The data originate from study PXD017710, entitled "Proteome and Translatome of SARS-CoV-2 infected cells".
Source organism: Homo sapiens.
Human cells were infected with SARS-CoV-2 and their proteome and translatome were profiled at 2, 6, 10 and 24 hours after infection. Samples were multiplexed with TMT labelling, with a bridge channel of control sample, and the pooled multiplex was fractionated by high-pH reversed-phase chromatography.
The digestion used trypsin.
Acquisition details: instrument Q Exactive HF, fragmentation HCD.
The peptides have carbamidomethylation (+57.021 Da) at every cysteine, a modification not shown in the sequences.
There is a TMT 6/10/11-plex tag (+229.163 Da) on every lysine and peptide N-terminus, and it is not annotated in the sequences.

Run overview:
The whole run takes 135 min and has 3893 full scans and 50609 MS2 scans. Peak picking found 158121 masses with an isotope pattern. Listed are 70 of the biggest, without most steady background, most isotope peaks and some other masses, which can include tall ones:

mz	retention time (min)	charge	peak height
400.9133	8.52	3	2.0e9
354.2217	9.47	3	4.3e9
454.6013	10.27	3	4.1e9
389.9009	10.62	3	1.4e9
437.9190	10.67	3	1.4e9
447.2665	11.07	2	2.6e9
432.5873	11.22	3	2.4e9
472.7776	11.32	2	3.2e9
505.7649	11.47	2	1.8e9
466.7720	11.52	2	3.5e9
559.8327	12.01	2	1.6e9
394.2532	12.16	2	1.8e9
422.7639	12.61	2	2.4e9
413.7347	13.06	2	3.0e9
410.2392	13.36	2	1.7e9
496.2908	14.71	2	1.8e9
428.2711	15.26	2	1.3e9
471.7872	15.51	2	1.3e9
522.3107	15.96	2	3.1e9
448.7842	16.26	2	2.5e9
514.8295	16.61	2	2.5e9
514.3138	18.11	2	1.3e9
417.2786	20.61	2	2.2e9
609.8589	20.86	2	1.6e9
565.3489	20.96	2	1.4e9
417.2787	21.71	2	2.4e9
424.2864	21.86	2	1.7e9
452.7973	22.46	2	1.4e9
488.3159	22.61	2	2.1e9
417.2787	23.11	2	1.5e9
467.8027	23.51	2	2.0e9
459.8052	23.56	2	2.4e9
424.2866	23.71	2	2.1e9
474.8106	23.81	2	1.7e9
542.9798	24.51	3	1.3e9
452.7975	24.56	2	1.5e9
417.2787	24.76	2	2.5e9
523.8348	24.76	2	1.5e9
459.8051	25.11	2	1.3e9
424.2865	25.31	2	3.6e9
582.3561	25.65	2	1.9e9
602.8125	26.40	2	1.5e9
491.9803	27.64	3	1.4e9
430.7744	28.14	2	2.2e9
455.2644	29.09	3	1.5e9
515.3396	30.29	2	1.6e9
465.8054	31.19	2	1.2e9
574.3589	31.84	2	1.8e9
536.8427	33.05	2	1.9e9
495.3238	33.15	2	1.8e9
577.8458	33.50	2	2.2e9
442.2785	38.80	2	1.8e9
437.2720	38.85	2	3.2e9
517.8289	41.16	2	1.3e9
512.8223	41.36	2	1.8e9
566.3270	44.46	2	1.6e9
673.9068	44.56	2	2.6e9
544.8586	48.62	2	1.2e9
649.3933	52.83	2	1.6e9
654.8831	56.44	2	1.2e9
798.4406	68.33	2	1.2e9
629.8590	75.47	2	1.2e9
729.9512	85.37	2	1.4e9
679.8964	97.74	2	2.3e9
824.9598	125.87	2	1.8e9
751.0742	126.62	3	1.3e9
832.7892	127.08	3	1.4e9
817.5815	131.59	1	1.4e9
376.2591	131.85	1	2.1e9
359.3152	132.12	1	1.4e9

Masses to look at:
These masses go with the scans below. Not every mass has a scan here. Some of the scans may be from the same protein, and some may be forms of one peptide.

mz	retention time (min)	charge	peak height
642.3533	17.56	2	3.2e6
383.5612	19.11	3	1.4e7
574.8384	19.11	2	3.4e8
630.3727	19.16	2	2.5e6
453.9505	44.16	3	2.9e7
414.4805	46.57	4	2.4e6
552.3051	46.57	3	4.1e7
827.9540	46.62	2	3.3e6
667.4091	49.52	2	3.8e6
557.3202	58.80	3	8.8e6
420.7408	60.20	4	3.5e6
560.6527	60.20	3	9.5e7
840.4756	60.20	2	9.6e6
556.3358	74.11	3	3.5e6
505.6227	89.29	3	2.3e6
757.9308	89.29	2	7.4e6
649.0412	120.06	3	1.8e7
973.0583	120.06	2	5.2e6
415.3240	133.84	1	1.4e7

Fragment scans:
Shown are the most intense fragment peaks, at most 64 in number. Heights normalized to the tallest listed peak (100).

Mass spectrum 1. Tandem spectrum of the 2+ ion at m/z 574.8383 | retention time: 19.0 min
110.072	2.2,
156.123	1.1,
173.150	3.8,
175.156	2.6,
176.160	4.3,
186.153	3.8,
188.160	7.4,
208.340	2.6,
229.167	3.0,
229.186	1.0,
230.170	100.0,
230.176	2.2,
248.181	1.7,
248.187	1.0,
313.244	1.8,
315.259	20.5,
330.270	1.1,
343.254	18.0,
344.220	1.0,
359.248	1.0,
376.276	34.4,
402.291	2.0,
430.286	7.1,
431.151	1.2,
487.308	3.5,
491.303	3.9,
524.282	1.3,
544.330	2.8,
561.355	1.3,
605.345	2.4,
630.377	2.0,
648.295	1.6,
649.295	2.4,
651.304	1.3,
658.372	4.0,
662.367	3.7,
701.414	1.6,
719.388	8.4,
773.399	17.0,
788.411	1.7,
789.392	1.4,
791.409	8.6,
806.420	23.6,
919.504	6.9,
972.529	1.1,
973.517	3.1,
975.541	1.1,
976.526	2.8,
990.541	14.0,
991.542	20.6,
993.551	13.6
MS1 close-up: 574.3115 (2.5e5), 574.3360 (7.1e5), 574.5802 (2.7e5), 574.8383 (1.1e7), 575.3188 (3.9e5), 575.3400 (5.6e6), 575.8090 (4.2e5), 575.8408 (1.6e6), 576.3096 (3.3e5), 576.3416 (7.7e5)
Putative IDs:
- ISGGNDK (prob. 0.99)
Protein: Small ribosomal subunit protein eS6 (RPS6, P62753)
Assigned peaks: 230.17 = intact tag | 315.26 = a1 | 343.25 = b1 | 359.25 = y1-NH3 | 376.28 = y1 | 402.29 = a2 | 430.29 = b2 | 487.31 = b3 | 491.30 = y2 | 544.33 = b4 | 605.35 = y3 | 630.38 = a5 | 658.37 = b5 | 662.37 = y4 | 719.39 = y5 | 773.40 = b6 | 788.41 = y6-H2O | 789.39 = y6-NH3 | 806.42 = y6

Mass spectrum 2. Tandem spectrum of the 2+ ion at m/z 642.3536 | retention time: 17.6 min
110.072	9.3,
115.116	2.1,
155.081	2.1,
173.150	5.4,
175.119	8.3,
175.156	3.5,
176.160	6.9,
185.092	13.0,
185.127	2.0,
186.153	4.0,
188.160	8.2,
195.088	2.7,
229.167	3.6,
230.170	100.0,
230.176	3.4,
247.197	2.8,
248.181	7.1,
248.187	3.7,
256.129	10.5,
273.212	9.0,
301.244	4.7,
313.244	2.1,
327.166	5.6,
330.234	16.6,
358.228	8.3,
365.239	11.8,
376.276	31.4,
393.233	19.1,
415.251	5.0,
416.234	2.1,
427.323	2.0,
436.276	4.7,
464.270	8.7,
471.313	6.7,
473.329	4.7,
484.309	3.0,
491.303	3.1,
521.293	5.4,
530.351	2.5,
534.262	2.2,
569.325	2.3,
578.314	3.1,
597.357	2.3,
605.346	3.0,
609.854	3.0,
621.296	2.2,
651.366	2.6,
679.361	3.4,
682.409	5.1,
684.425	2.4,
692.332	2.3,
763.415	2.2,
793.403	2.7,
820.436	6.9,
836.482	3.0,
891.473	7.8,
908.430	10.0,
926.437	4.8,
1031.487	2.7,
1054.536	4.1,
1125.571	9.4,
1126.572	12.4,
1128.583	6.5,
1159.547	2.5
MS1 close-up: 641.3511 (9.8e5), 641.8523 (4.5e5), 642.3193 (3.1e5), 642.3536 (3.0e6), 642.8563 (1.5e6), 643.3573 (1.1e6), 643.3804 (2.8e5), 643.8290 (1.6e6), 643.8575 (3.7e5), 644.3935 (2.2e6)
Putative IDs:
- YAGGTNDK (prob. 0.99)
Protein: Heme-binding protein 1 (HEBP1, Q9NRV9)
Assigned peaks: 230.17 = intact tag | 365.24 = a1 | 376.28 = y1 | 393.23 = b1 | 436.28 = a2 | 464.27 = b2 | 491.30 = y2 | 521.29 = b3 | 578.31 = b4 | 605.35 = y3 | 651.37 = a5 | 679.36 = b5 | 763.42 = y5 | 793.40 = b6 | 820.44 = y6 | 891.47 = y7 | 908.43 = b7

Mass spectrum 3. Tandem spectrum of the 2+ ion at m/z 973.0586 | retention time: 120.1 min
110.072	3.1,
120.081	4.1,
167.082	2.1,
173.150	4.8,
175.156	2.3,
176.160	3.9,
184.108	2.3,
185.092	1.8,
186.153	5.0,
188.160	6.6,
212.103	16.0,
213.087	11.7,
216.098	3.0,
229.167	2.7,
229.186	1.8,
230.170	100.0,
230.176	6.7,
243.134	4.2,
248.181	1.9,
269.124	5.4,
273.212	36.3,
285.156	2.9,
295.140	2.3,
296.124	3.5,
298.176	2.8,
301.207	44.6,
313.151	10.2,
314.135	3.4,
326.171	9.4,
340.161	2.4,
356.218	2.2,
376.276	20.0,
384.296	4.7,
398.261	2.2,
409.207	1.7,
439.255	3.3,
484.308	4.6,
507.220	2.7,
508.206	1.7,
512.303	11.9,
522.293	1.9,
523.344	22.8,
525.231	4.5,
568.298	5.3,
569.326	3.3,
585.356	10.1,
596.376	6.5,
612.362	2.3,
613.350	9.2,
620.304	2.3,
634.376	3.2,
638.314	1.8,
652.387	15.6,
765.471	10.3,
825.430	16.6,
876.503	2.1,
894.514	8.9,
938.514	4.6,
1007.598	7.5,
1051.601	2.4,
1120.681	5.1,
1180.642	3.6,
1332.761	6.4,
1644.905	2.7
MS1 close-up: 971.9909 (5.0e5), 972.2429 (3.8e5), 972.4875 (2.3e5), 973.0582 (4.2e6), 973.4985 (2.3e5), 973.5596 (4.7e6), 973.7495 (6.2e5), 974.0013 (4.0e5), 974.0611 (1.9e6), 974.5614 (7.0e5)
Putative IDs:
- APNTPDILEIEFK (prob. 0.99)
Protein: Argininosuccinate synthase (ASS1, P00966)
Assigned peaks: 120.08 = imm(F) | 184.11 = int(PN-CO) | 185.09 = int(PD-CO) | 212.10 = int(PN) | 213.09 = int(PD) | 216.10 = int(NT) | 230.17 = intact tag | 243.13 = int(LE) | 273.21 = a1 | 295.14 = int(PNT-H2O) | 296.12 = int(TPD-H2O) | 301.21 = b1 | 313.15 = int(PNT) | 314.14 = int(TPD) | 326.17 = int(PDI) | 356.22 = int(ILE) | 376.28 = y1 | 398.26 = b2 | 439.26 = int(PDIL) | 484.31 = a3 | 512.30 = b3 | 523.34 = y2 | 525.23 = int(PNTPD) | 568.30 = int(PDILE) | 585.36 = a4 | 613.35 = b4 | 634.38 = y3-H2O | 638.31 = int(PNTPDI) | 652.39 = y3 | 765.47 = y4 | 825.43 = b6 | 876.50 = y5-H2O | 894.51 = y5 | 938.51 = b7 | 1007.60 = y6 | 1051.60 = b8 | 1120.68 = y7 | 1180.64 = b9 | 1332.76 = y9 | 1644.91 = y12

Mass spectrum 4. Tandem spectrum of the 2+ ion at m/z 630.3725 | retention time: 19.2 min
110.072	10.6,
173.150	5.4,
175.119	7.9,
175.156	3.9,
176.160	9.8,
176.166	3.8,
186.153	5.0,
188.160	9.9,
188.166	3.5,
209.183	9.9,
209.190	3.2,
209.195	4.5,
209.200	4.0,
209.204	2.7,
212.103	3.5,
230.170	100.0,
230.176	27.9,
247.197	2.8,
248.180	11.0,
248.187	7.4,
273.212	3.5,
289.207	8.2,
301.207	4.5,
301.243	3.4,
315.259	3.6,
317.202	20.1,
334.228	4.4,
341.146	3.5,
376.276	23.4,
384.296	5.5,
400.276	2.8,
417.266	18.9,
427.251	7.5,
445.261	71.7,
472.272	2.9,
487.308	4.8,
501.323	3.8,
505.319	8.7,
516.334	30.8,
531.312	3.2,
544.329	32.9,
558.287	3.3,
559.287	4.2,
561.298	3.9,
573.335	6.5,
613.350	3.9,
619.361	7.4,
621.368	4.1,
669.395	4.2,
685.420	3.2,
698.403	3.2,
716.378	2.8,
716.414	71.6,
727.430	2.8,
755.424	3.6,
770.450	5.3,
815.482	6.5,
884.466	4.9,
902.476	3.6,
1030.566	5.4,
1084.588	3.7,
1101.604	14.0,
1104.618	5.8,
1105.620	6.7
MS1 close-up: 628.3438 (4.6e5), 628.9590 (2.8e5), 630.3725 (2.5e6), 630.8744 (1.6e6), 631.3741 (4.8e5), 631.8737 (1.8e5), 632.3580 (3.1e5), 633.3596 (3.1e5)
Putative IDs:
- SQVPNEK (prob. 0.99)
Protein: ADP-ribose pyrophosphatase, mitochondrial (NUDT9, Q9BW91)
Assigned peaks: 212.10 = int(PN) | 230.17 = intact tag | 289.21 = a1 | 317.20 = b1 | 341.15 = int(PNE) | 376.28 = y1 | 417.27 = a2 | 427.25 = b2-H2O | 445.26 = b2 | 472.27 = y6²⁺ | 487.31 = y2-H2O | 505.32 = y2 | 516.33 = a3 | 544.33 = b3 | 619.36 = y3 | 621.37 = precursor-H2O²⁺ | 698.40 = y4-H2O | 716.41 = y4 | 727.43 = a5 | 755.42 = b5 | 815.48 = y5 | 884.47 = b6

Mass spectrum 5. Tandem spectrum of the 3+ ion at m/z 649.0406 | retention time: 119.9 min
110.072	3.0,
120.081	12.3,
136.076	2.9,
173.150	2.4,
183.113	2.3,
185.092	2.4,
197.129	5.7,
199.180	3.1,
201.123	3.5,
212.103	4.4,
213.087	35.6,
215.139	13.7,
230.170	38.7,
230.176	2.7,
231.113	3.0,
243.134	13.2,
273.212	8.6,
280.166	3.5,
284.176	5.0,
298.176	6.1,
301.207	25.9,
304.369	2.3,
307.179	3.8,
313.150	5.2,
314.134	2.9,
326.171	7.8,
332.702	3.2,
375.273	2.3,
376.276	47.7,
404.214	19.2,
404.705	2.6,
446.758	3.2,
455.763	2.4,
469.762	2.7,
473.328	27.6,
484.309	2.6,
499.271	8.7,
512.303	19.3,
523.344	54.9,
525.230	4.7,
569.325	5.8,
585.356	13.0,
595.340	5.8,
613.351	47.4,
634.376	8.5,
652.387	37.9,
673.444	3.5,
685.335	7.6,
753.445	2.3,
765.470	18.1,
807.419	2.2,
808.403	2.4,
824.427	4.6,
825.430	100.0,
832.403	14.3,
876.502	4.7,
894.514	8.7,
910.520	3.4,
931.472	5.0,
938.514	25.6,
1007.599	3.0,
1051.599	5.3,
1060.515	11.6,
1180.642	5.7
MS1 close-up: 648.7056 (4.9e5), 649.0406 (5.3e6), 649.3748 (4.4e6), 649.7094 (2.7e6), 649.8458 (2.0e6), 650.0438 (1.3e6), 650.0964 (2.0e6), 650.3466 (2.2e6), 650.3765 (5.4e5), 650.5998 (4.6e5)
Same neutral mass as scan 3, at another charge and at about the same time. The peaks in common include that scan's b8, b9, y1, y2, y3, y4, y5 and y6.
Putative IDs:
- APNTPDILEIEFK (prob. 0.99)
Protein: Argininosuccinate synthase (ASS1, P00966)
Assigned peaks: 120.08 = imm(F) | 185.09 = int(PD-CO) | 212.10 = int(PN) | 213.09 = int(PD) | 215.14 = int(LE-CO) | 230.17 = intact tag | 243.13 = int(LE) | 273.21 = a1 | 301.21 = b1 | 313.15 = int(PNT) | 314.13 = int(TPD) | 326.17 = int(PDI) | 376.28 = y1 | 484.31 = a3 | 512.30 = b3 | 523.34 = y2 | 525.23 = int(PNTPD) | 585.36 = a4 | 595.34 = b4-H2O | 613.35 = b4 | 634.38 = y3-H2O | 652.39 = y3 | 765.47 = y4 | 807.42 = b6-H2O | 808.40 = b6-NH3 | 825.43 = b6 | 876.50 = y5-H2O | 894.51 = y5 | 910.52 = a7 | 938.51 = b7 | 1007.60 = y6 | 1051.60 = b8 | 1180.64 = b9

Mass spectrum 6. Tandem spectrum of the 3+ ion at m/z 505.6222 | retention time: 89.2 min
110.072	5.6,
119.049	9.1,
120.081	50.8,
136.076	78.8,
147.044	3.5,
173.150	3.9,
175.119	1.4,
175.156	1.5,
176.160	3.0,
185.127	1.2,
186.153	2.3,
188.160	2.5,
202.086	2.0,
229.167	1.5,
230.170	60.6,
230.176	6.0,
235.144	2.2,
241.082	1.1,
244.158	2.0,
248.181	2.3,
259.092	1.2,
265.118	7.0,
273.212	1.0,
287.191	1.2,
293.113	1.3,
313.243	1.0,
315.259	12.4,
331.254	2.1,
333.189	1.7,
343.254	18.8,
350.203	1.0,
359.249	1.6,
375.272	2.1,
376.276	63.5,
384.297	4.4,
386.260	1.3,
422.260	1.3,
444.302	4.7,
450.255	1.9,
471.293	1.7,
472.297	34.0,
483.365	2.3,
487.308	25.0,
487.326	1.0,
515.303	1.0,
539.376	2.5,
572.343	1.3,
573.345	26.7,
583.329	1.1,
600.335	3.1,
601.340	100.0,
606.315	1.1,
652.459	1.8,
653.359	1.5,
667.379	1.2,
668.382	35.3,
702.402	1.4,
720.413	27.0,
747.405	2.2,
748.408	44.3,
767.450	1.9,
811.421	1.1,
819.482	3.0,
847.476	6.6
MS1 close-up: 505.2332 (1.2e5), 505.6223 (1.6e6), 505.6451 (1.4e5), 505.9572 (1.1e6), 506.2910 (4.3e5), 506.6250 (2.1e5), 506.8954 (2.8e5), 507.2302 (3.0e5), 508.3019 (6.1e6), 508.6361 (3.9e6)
Putative IDs:
- IEEFVYEK (prob. 0.99)
Protein: Endophilin-B1 (SH3GLB1, Q9Y371)
Assigned peaks: 120.08 = imm(F) | 136.08 = imm(Y) | 230.17 = intact tag | 241.08 = int(EE-H2O) | 244.16 = y2-H2O²⁺ | 259.09 = int(EE) | 265.12 = int(YE-CO) | 293.11 = int(YE) | 315.26 = a1 | 343.25 = b1 | 359.25 = y1-NH3 | 376.28 = y1 | 444.30 = a2 | 472.30 = b2 | 487.31 = y2-H2O | 573.35 = a3 | 583.33 = b3-H2O | 601.34 = b3 | 668.38 = y3 | 720.41 = a4 | 748.41 = b4 | 767.45 = y4 | 819.48 = a5 | 847.48 = b5

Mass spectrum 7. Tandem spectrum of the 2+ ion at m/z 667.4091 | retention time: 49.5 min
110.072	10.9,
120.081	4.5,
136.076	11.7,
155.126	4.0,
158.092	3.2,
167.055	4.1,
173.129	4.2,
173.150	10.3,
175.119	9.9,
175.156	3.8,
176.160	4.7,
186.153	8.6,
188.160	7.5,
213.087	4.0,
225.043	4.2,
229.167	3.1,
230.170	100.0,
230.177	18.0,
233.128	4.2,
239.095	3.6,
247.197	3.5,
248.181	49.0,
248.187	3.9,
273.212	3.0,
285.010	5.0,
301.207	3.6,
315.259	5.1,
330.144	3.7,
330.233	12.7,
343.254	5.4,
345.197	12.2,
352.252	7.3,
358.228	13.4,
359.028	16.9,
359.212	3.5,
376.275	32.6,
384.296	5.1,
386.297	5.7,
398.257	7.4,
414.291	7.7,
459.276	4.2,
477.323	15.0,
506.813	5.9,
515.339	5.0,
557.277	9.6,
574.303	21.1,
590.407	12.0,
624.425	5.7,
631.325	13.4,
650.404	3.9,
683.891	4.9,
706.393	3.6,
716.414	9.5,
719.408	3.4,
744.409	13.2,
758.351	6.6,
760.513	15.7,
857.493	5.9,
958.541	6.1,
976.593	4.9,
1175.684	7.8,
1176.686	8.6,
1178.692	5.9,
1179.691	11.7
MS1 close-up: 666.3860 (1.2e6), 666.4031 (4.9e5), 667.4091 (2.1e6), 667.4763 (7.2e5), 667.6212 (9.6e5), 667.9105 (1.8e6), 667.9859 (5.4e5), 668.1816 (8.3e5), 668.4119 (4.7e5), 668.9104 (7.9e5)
Putative IDs:
- QTDGILTK (prob. 0.99)
Protein: Phosphatidylinositol-3,5-bisphosphate 3-phosphatase MTMR6 (MTMR6, Q9Y217)
Assigned peaks: 230.17 = intact tag | 330.23 = a1 | 352.25 = y4²⁺ | 358.23 = b1 | 376.28 = y1 | 459.28 = b2 | 477.32 = y2 | 557.28 = b3-NH3 | 574.30 = b3 | 590.41 = y3 | 631.33 = b4 | 716.41 = a5 | 744.41 = b5 | 760.51 = y5 | 857.49 = b6 | 958.54 = b7 | 976.59 = y7

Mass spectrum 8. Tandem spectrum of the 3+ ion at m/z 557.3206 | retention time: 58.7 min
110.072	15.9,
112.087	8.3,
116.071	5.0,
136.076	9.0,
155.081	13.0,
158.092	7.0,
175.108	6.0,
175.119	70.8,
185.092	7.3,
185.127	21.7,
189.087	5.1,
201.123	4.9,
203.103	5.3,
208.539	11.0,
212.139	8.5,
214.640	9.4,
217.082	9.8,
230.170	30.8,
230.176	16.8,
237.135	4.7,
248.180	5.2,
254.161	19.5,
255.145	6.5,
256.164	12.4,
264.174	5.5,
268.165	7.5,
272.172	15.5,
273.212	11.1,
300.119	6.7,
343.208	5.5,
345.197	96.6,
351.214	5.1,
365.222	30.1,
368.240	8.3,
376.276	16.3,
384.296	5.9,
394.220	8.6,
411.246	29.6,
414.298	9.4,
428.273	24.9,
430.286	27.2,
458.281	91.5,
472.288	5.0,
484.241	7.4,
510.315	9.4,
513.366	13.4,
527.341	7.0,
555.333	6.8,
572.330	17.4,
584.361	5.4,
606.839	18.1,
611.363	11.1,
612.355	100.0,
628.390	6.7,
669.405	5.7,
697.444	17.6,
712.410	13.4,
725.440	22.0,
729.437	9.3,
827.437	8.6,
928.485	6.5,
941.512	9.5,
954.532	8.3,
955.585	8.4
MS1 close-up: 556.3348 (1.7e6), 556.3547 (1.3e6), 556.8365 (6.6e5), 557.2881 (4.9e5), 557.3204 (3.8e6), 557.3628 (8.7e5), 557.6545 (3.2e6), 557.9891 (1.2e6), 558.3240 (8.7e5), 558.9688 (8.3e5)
Putative IDs:
- DIPGLTDTTVPRR (prob. 0.99)
Protein: Small ribosomal subunit protein eS6 (RPS6, P62753)
Assigned peaks: 112.09 = imm(R-NH3) | 155.08 = int(PG) | 158.09 = y1-NH3 | 175.11 = int(TT-CO) | 175.12 = y1 | 185.09 = int(TT-H2O) | 189.09 = int(TD-CO) | 201.12 = int(TV) | 203.10 = int(TT) | 214.64 = y3²⁺ | 217.08 = int(TD) | 230.17 = intact tag | 254.16 = int(PR) | 264.17 = y4²⁺ | 268.17 = int(IPG) | 345.20 = b1 | 365.22 = y6²⁺ | 411.25 = y3-NH3 | 428.27 = y3 | 430.29 = a2 | 458.28 = b2 | 484.24 = int(PGLTD) | 510.32 = y4-NH3 | 527.34 = y4 | 555.33 = b3 | 584.36 = a4 | 606.84 = y11²⁺ | 611.36 = y5-NH3 | 612.36 = b4 | 628.39 = y5 | 697.44 = a5 | 712.41 = y6-NH3 | 725.44 = b5 | 729.44 = y6 | 827.44 = y7-NH3 | 928.49 = y8-NH3 | 941.51 = b7

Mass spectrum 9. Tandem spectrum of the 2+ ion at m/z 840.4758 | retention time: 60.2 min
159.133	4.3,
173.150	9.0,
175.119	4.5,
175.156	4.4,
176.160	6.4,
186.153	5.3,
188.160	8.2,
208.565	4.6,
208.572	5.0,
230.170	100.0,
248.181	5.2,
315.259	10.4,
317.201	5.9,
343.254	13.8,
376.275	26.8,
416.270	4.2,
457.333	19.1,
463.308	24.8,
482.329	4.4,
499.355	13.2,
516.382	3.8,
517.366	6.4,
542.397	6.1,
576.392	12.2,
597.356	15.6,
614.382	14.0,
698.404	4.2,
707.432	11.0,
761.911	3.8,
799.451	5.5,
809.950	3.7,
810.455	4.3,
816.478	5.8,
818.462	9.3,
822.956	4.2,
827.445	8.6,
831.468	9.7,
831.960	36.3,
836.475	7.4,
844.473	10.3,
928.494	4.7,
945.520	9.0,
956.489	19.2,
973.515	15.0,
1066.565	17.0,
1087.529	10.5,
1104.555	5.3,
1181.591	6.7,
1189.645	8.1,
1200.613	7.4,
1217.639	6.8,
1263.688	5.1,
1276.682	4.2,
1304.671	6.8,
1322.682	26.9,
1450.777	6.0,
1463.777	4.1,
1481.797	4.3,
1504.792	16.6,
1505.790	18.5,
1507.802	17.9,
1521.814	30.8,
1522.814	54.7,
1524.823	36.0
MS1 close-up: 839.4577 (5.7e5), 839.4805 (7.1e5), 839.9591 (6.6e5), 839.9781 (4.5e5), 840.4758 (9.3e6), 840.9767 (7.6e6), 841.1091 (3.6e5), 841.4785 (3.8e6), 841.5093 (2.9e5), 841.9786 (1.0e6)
Putative IDs:
- LRDTEEMLSK (prob. 0.99)
Protein: Charged multivesicular body protein 4b (CHMP4B, Q9H444)
Assigned peaks: 230.17 = intact tag | 315.26 = a1 | 343.25 = b1 | 376.28 = y1 | 463.31 = y2 | 482.33 = b2-NH3 | 499.36 = b2 | 576.39 = y3 | 597.36 = b3-NH3 | 614.38 = b3 | 698.40 = b4-NH3 | 707.43 = y4 | 816.48 = a5 | 818.46 = y5-H2O | 827.45 = b5-NH3 | 831.47 = precursor-H2O²⁺ | 831.96 = precursor-NH3²⁺ | 836.48 = y5 | 844.47 = b5 | 945.52 = a6 | 956.49 = b6-NH3 | 973.52 = b6 | 1066.57 = y7 | 1087.53 = b7-NH3 | 1104.56 = b7 | 1181.59 = y8 | 1189.65 = a8 | 1200.61 = b8-NH3 | 1217.64 = b8 | 1276.68 = a9 | 1304.67 = b9

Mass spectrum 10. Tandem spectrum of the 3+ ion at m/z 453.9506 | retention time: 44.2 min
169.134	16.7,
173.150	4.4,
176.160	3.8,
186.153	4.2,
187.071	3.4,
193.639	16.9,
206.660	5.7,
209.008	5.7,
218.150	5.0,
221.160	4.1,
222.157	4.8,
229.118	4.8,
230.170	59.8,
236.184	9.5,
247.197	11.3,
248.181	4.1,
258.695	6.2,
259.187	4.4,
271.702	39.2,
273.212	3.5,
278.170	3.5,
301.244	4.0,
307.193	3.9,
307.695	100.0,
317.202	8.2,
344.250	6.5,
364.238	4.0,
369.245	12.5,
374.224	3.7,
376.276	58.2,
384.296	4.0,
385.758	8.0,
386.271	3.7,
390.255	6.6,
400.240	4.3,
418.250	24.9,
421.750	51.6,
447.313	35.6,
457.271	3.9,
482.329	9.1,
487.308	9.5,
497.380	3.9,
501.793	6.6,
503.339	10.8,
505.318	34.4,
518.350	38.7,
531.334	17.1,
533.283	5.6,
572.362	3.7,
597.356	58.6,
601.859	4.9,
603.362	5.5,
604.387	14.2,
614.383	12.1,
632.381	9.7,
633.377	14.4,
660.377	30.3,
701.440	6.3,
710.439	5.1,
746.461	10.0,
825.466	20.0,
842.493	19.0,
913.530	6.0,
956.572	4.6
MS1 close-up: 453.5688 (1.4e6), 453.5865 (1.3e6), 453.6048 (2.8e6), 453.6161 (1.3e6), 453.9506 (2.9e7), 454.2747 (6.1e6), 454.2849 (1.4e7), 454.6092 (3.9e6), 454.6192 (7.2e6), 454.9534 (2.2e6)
Putative IDs:
- RLDLDAAK (prob. 0.99)
Protein: Endophilin-B1 (SH3GLB1, Q9Y371)
Assigned peaks: 187.07 = int(DA) | 193.64 = b1²⁺ | 229.12 = int(LD) | 230.17 = intact tag | 307.70 = b3²⁺ | 364.24 = b4²⁺ | 376.28 = y1 | 386.27 = b1 | 421.75 = b5²⁺ | 447.31 = y2 | 457.27 = b6²⁺ | 482.33 = b2-NH3 | 518.35 = y3 | 597.36 = b3-NH3 | 614.38 = b3 | 633.38 = y4 | 710.44 = b4-NH3 | 746.46 = y5 | 825.47 = b5-NH3 | 842.49 = b5 | 913.53 = b6

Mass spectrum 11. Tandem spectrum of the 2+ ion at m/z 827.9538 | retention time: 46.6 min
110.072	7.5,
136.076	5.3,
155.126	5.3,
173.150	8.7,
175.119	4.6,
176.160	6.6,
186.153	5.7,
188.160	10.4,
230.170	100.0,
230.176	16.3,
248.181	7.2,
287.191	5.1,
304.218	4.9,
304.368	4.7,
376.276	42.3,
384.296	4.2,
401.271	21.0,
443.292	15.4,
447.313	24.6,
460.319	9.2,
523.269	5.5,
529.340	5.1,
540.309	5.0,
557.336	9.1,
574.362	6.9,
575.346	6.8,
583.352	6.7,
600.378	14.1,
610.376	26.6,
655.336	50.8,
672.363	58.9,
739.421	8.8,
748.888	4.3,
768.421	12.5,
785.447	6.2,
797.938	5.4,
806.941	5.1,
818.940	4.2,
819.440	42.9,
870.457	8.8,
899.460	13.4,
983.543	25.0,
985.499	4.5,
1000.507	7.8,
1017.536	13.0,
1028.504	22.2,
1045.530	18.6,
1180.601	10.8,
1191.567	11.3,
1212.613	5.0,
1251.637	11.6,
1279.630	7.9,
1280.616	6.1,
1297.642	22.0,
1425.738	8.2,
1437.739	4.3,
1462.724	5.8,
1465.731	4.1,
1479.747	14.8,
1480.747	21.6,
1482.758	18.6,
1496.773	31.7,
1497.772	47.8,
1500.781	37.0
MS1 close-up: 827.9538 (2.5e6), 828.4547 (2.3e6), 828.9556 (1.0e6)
Putative IDs:
- GRNDLMEYAK (prob. 0.99)
Protein: Argininosuccinate synthase (ASS1, P00966)
Assigned peaks: 136.08 = imm(Y) | 230.17 = intact tag | 287.19 = b1 | 376.28 = y1 | 443.29 = b2 | 447.31 = y2 | 523.27 = b7²⁺ | 529.34 = a3 | 540.31 = b3-NH3 | 557.34 = b3 | 610.38 = y3 | 655.34 = b4-NH3 | 672.36 = b4 | 739.42 = y4 | 768.42 = b5-NH3 | 785.45 = b5 | 818.94 = precursor-H2O²⁺ | 819.44 = precursor-NH3²⁺ | 870.46 = y5 | 899.46 = b6-NH3 | 983.54 = y6 | 1017.54 = a7 | 1028.50 = b7-NH3 | 1045.53 = b7 | 1191.57 = b8-NH3 | 1212.61 = y8 | 1251.64 = a9 | 1279.63 = b9

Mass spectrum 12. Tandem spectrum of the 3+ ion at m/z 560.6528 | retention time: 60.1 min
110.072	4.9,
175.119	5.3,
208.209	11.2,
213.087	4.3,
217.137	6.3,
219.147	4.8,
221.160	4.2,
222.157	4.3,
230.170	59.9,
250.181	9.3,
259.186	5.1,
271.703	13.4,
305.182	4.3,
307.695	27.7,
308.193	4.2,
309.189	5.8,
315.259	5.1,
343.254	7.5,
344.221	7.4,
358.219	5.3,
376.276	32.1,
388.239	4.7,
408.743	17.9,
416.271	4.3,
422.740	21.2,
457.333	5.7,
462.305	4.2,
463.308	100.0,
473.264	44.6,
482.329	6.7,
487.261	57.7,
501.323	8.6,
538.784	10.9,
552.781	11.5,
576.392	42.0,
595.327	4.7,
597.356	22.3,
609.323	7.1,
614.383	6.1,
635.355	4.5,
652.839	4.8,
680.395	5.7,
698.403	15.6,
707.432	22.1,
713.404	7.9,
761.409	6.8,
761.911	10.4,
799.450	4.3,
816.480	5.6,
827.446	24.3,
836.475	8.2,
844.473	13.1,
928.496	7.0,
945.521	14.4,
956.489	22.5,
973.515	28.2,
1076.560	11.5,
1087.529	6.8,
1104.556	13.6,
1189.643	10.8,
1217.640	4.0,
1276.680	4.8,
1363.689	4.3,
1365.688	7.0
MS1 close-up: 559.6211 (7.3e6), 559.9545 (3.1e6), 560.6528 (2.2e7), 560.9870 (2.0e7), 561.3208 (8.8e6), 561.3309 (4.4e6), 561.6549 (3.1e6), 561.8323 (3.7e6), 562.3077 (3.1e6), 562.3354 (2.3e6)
The same neutral mass as scan 9, in a different charge state and at about the same time. Recurring here: that scan's b6, b7, b8, y1, y2, y3, y4 and y5.
Putative IDs:
- LRDTEEMLSK (prob. 0.99)
Protein: Charged multivesicular body protein 4b (CHMP4B, Q9H444)
Assigned peaks: 230.17 = intact tag | 250.18 = b2²⁺ | 307.70 = b3²⁺ | 315.26 = a1 | 343.25 = b1 | 358.22 = b4²⁺ | 376.28 = y1 | 422.74 = b5²⁺ | 463.31 = y2 | 482.33 = b2-NH3 | 487.26 = b6²⁺ | 552.78 = b7²⁺ | 576.39 = y3 | 597.36 = b3-NH3 | 609.32 = b8²⁺ | 614.38 = b3 | 652.84 = b9²⁺ | 698.40 = b4-NH3 | 707.43 = y4 | 816.48 = a5 | 827.45 = b5-NH3 | 836.48 = y5 | 844.47 = b5 | 945.52 = a6 | 956.49 = b6-NH3 | 973.52 = b6 | 1076.56 = a7 | 1087.53 = b7-NH3 | 1104.56 = b7 | 1189.64 = a8 | 1217.64 = b8

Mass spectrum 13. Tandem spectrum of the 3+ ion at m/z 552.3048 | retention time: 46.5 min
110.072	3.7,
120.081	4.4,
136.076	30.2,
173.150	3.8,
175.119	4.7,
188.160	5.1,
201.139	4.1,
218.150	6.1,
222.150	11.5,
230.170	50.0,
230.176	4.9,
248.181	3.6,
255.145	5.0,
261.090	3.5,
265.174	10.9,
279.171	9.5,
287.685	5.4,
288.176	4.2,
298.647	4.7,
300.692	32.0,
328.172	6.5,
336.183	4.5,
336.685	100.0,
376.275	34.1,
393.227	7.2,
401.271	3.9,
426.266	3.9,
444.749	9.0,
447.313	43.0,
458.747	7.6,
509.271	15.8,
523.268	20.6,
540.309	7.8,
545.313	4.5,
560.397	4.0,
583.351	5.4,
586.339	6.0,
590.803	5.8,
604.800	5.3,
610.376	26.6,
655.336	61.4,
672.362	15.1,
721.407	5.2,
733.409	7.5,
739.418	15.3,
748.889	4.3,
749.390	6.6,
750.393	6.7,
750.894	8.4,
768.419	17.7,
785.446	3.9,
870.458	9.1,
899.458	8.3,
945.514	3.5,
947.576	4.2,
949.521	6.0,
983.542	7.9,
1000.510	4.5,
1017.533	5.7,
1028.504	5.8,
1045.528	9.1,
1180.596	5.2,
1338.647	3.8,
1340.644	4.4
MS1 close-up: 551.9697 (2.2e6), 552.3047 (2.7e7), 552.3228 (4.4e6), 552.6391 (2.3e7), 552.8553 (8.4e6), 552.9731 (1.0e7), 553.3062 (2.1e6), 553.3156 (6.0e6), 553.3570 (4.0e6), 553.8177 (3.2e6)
Same neutral mass as scan 11, in a different charge state and at about the same time. Recurring here: that scan's b7, b7²⁺, y1, y2, y3, y4, y5 and y6.
Putative IDs:
- GRNDLMEYAK (prob. 0.99)
Protein: Argininosuccinate synthase (ASS1, P00966)
Assigned peaks: 136.08 = imm(Y) | 222.15 = b2²⁺ | 230.17 = intact tag | 261.09 = int(ME) | 279.17 = b3²⁺ | 328.17 = b4-NH3²⁺ | 336.69 = b4²⁺ | 376.28 = y1 | 393.23 = b5²⁺ | 426.27 = b2-NH3 | 447.31 = y2 | 458.75 = b6²⁺ | 523.27 = b7²⁺ | 540.31 = b3-NH3 | 604.80 = b8²⁺ | 610.38 = y3 | 655.34 = b4-NH3 | 672.36 = b4 | 721.41 = y4-H2O | 739.42 = y4 | 768.42 = b5-NH3 | 785.45 = b5 | 870.46 = y5 | 899.46 = b6-NH3 | 983.54 = y6 | 1017.53 = a7 | 1028.50 = b7-NH3 | 1045.53 = b7

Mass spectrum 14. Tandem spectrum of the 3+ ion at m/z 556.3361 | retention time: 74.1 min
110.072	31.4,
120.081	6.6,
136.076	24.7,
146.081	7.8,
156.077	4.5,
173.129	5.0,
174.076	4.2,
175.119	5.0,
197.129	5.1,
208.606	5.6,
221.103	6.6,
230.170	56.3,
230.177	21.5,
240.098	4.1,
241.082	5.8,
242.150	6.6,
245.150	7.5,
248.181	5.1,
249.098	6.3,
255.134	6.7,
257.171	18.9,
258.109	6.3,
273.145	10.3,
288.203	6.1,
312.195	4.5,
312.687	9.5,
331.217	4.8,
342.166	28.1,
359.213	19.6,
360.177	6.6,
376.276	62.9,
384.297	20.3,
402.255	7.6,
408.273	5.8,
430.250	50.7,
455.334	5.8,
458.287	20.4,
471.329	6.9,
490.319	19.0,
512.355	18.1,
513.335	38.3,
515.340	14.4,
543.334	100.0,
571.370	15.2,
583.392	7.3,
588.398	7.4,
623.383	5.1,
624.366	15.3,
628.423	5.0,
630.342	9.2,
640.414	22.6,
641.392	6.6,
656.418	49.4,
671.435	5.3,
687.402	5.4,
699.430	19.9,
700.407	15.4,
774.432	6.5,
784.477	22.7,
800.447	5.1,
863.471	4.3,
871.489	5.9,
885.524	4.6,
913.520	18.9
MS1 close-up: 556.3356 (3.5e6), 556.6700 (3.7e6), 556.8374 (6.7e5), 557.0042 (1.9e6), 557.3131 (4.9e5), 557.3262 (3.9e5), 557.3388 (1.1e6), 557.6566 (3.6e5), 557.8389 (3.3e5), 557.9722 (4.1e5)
Putative IDs:
- EALIQELQHK (prob. 0.99)
Protein: Kinesin-like protein KIF15 (KIF15, Q9NS87)
Assigned peaks: 110.07 = imm(H) | 230.17 = intact tag | 240.10 = int(QE-H2O) | 242.15 = int(IQ) | 257.17 = y2²⁺ | 258.11 = int(QE) | 312.69 = y3-NH3²⁺ | 331.22 = a1 | 359.21 = b1 | 376.28 = y1 | 402.26 = a2 | 430.25 = b2 | 513.34 = y2 | 515.34 = a3 | 543.33 = b3 | 623.38 = y3-H2O | 624.37 = y3-NH3 | 628.42 = a4 | 641.39 = y3 | 656.42 = b4 | 784.48 = b5 | 885.52 = a6 | 913.52 = b6

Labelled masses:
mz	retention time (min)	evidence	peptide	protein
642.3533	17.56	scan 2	YAGGTNDK	HEBP1
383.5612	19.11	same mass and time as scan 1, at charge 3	ISGGNDK	RPS6
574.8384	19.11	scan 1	ISGGNDK	RPS6
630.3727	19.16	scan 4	SQVPNEK	NUDT9
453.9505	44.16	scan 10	RLDLDAAK	SH3GLB1
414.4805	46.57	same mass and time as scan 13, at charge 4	GRNDLMEYAK	ASS1
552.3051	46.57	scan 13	GRNDLMEYAK	ASS1
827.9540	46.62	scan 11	GRNDLMEYAK	ASS1
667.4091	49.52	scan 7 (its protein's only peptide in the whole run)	QTDGILTK	MTMR6 (rests on one peptide)
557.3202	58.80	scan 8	DIPGLTDTTVPRR	RPS6
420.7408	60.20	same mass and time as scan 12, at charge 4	LRDTEEMLSK	CHMP4B
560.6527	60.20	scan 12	LRDTEEMLSK	CHMP4B
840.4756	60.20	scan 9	LRDTEEMLSK	CHMP4B
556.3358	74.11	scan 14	EALIQELQHK	KIF15
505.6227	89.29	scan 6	IEEFVYEK	SH3GLB1
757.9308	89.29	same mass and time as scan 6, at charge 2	IEEFVYEK	SH3GLB1
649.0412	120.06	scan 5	APNTPDILEIEFK	ASS1
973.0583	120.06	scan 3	APNTPDILEIEFK	ASS1
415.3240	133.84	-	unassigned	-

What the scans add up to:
- Scans 1 and 8: 2 peptides of Small ribosomal subunit protein eS6 (RPS6, P62753). These scans cover residues 52-58 and 120-132 of its 249 residues.
- Scans 3, 5, 11 and 13: 2 peptides of Argininosuccinate synthase (ASS1, P00966). These scans cover residues 156-165 and 216-228 of its 412 residues.
- Scans 6 and 10: 2 peptides of Endophilin-B1 (SH3GLB1, Q9Y371). These scans cover residues 75-82 and 169-176 of its 365 residues.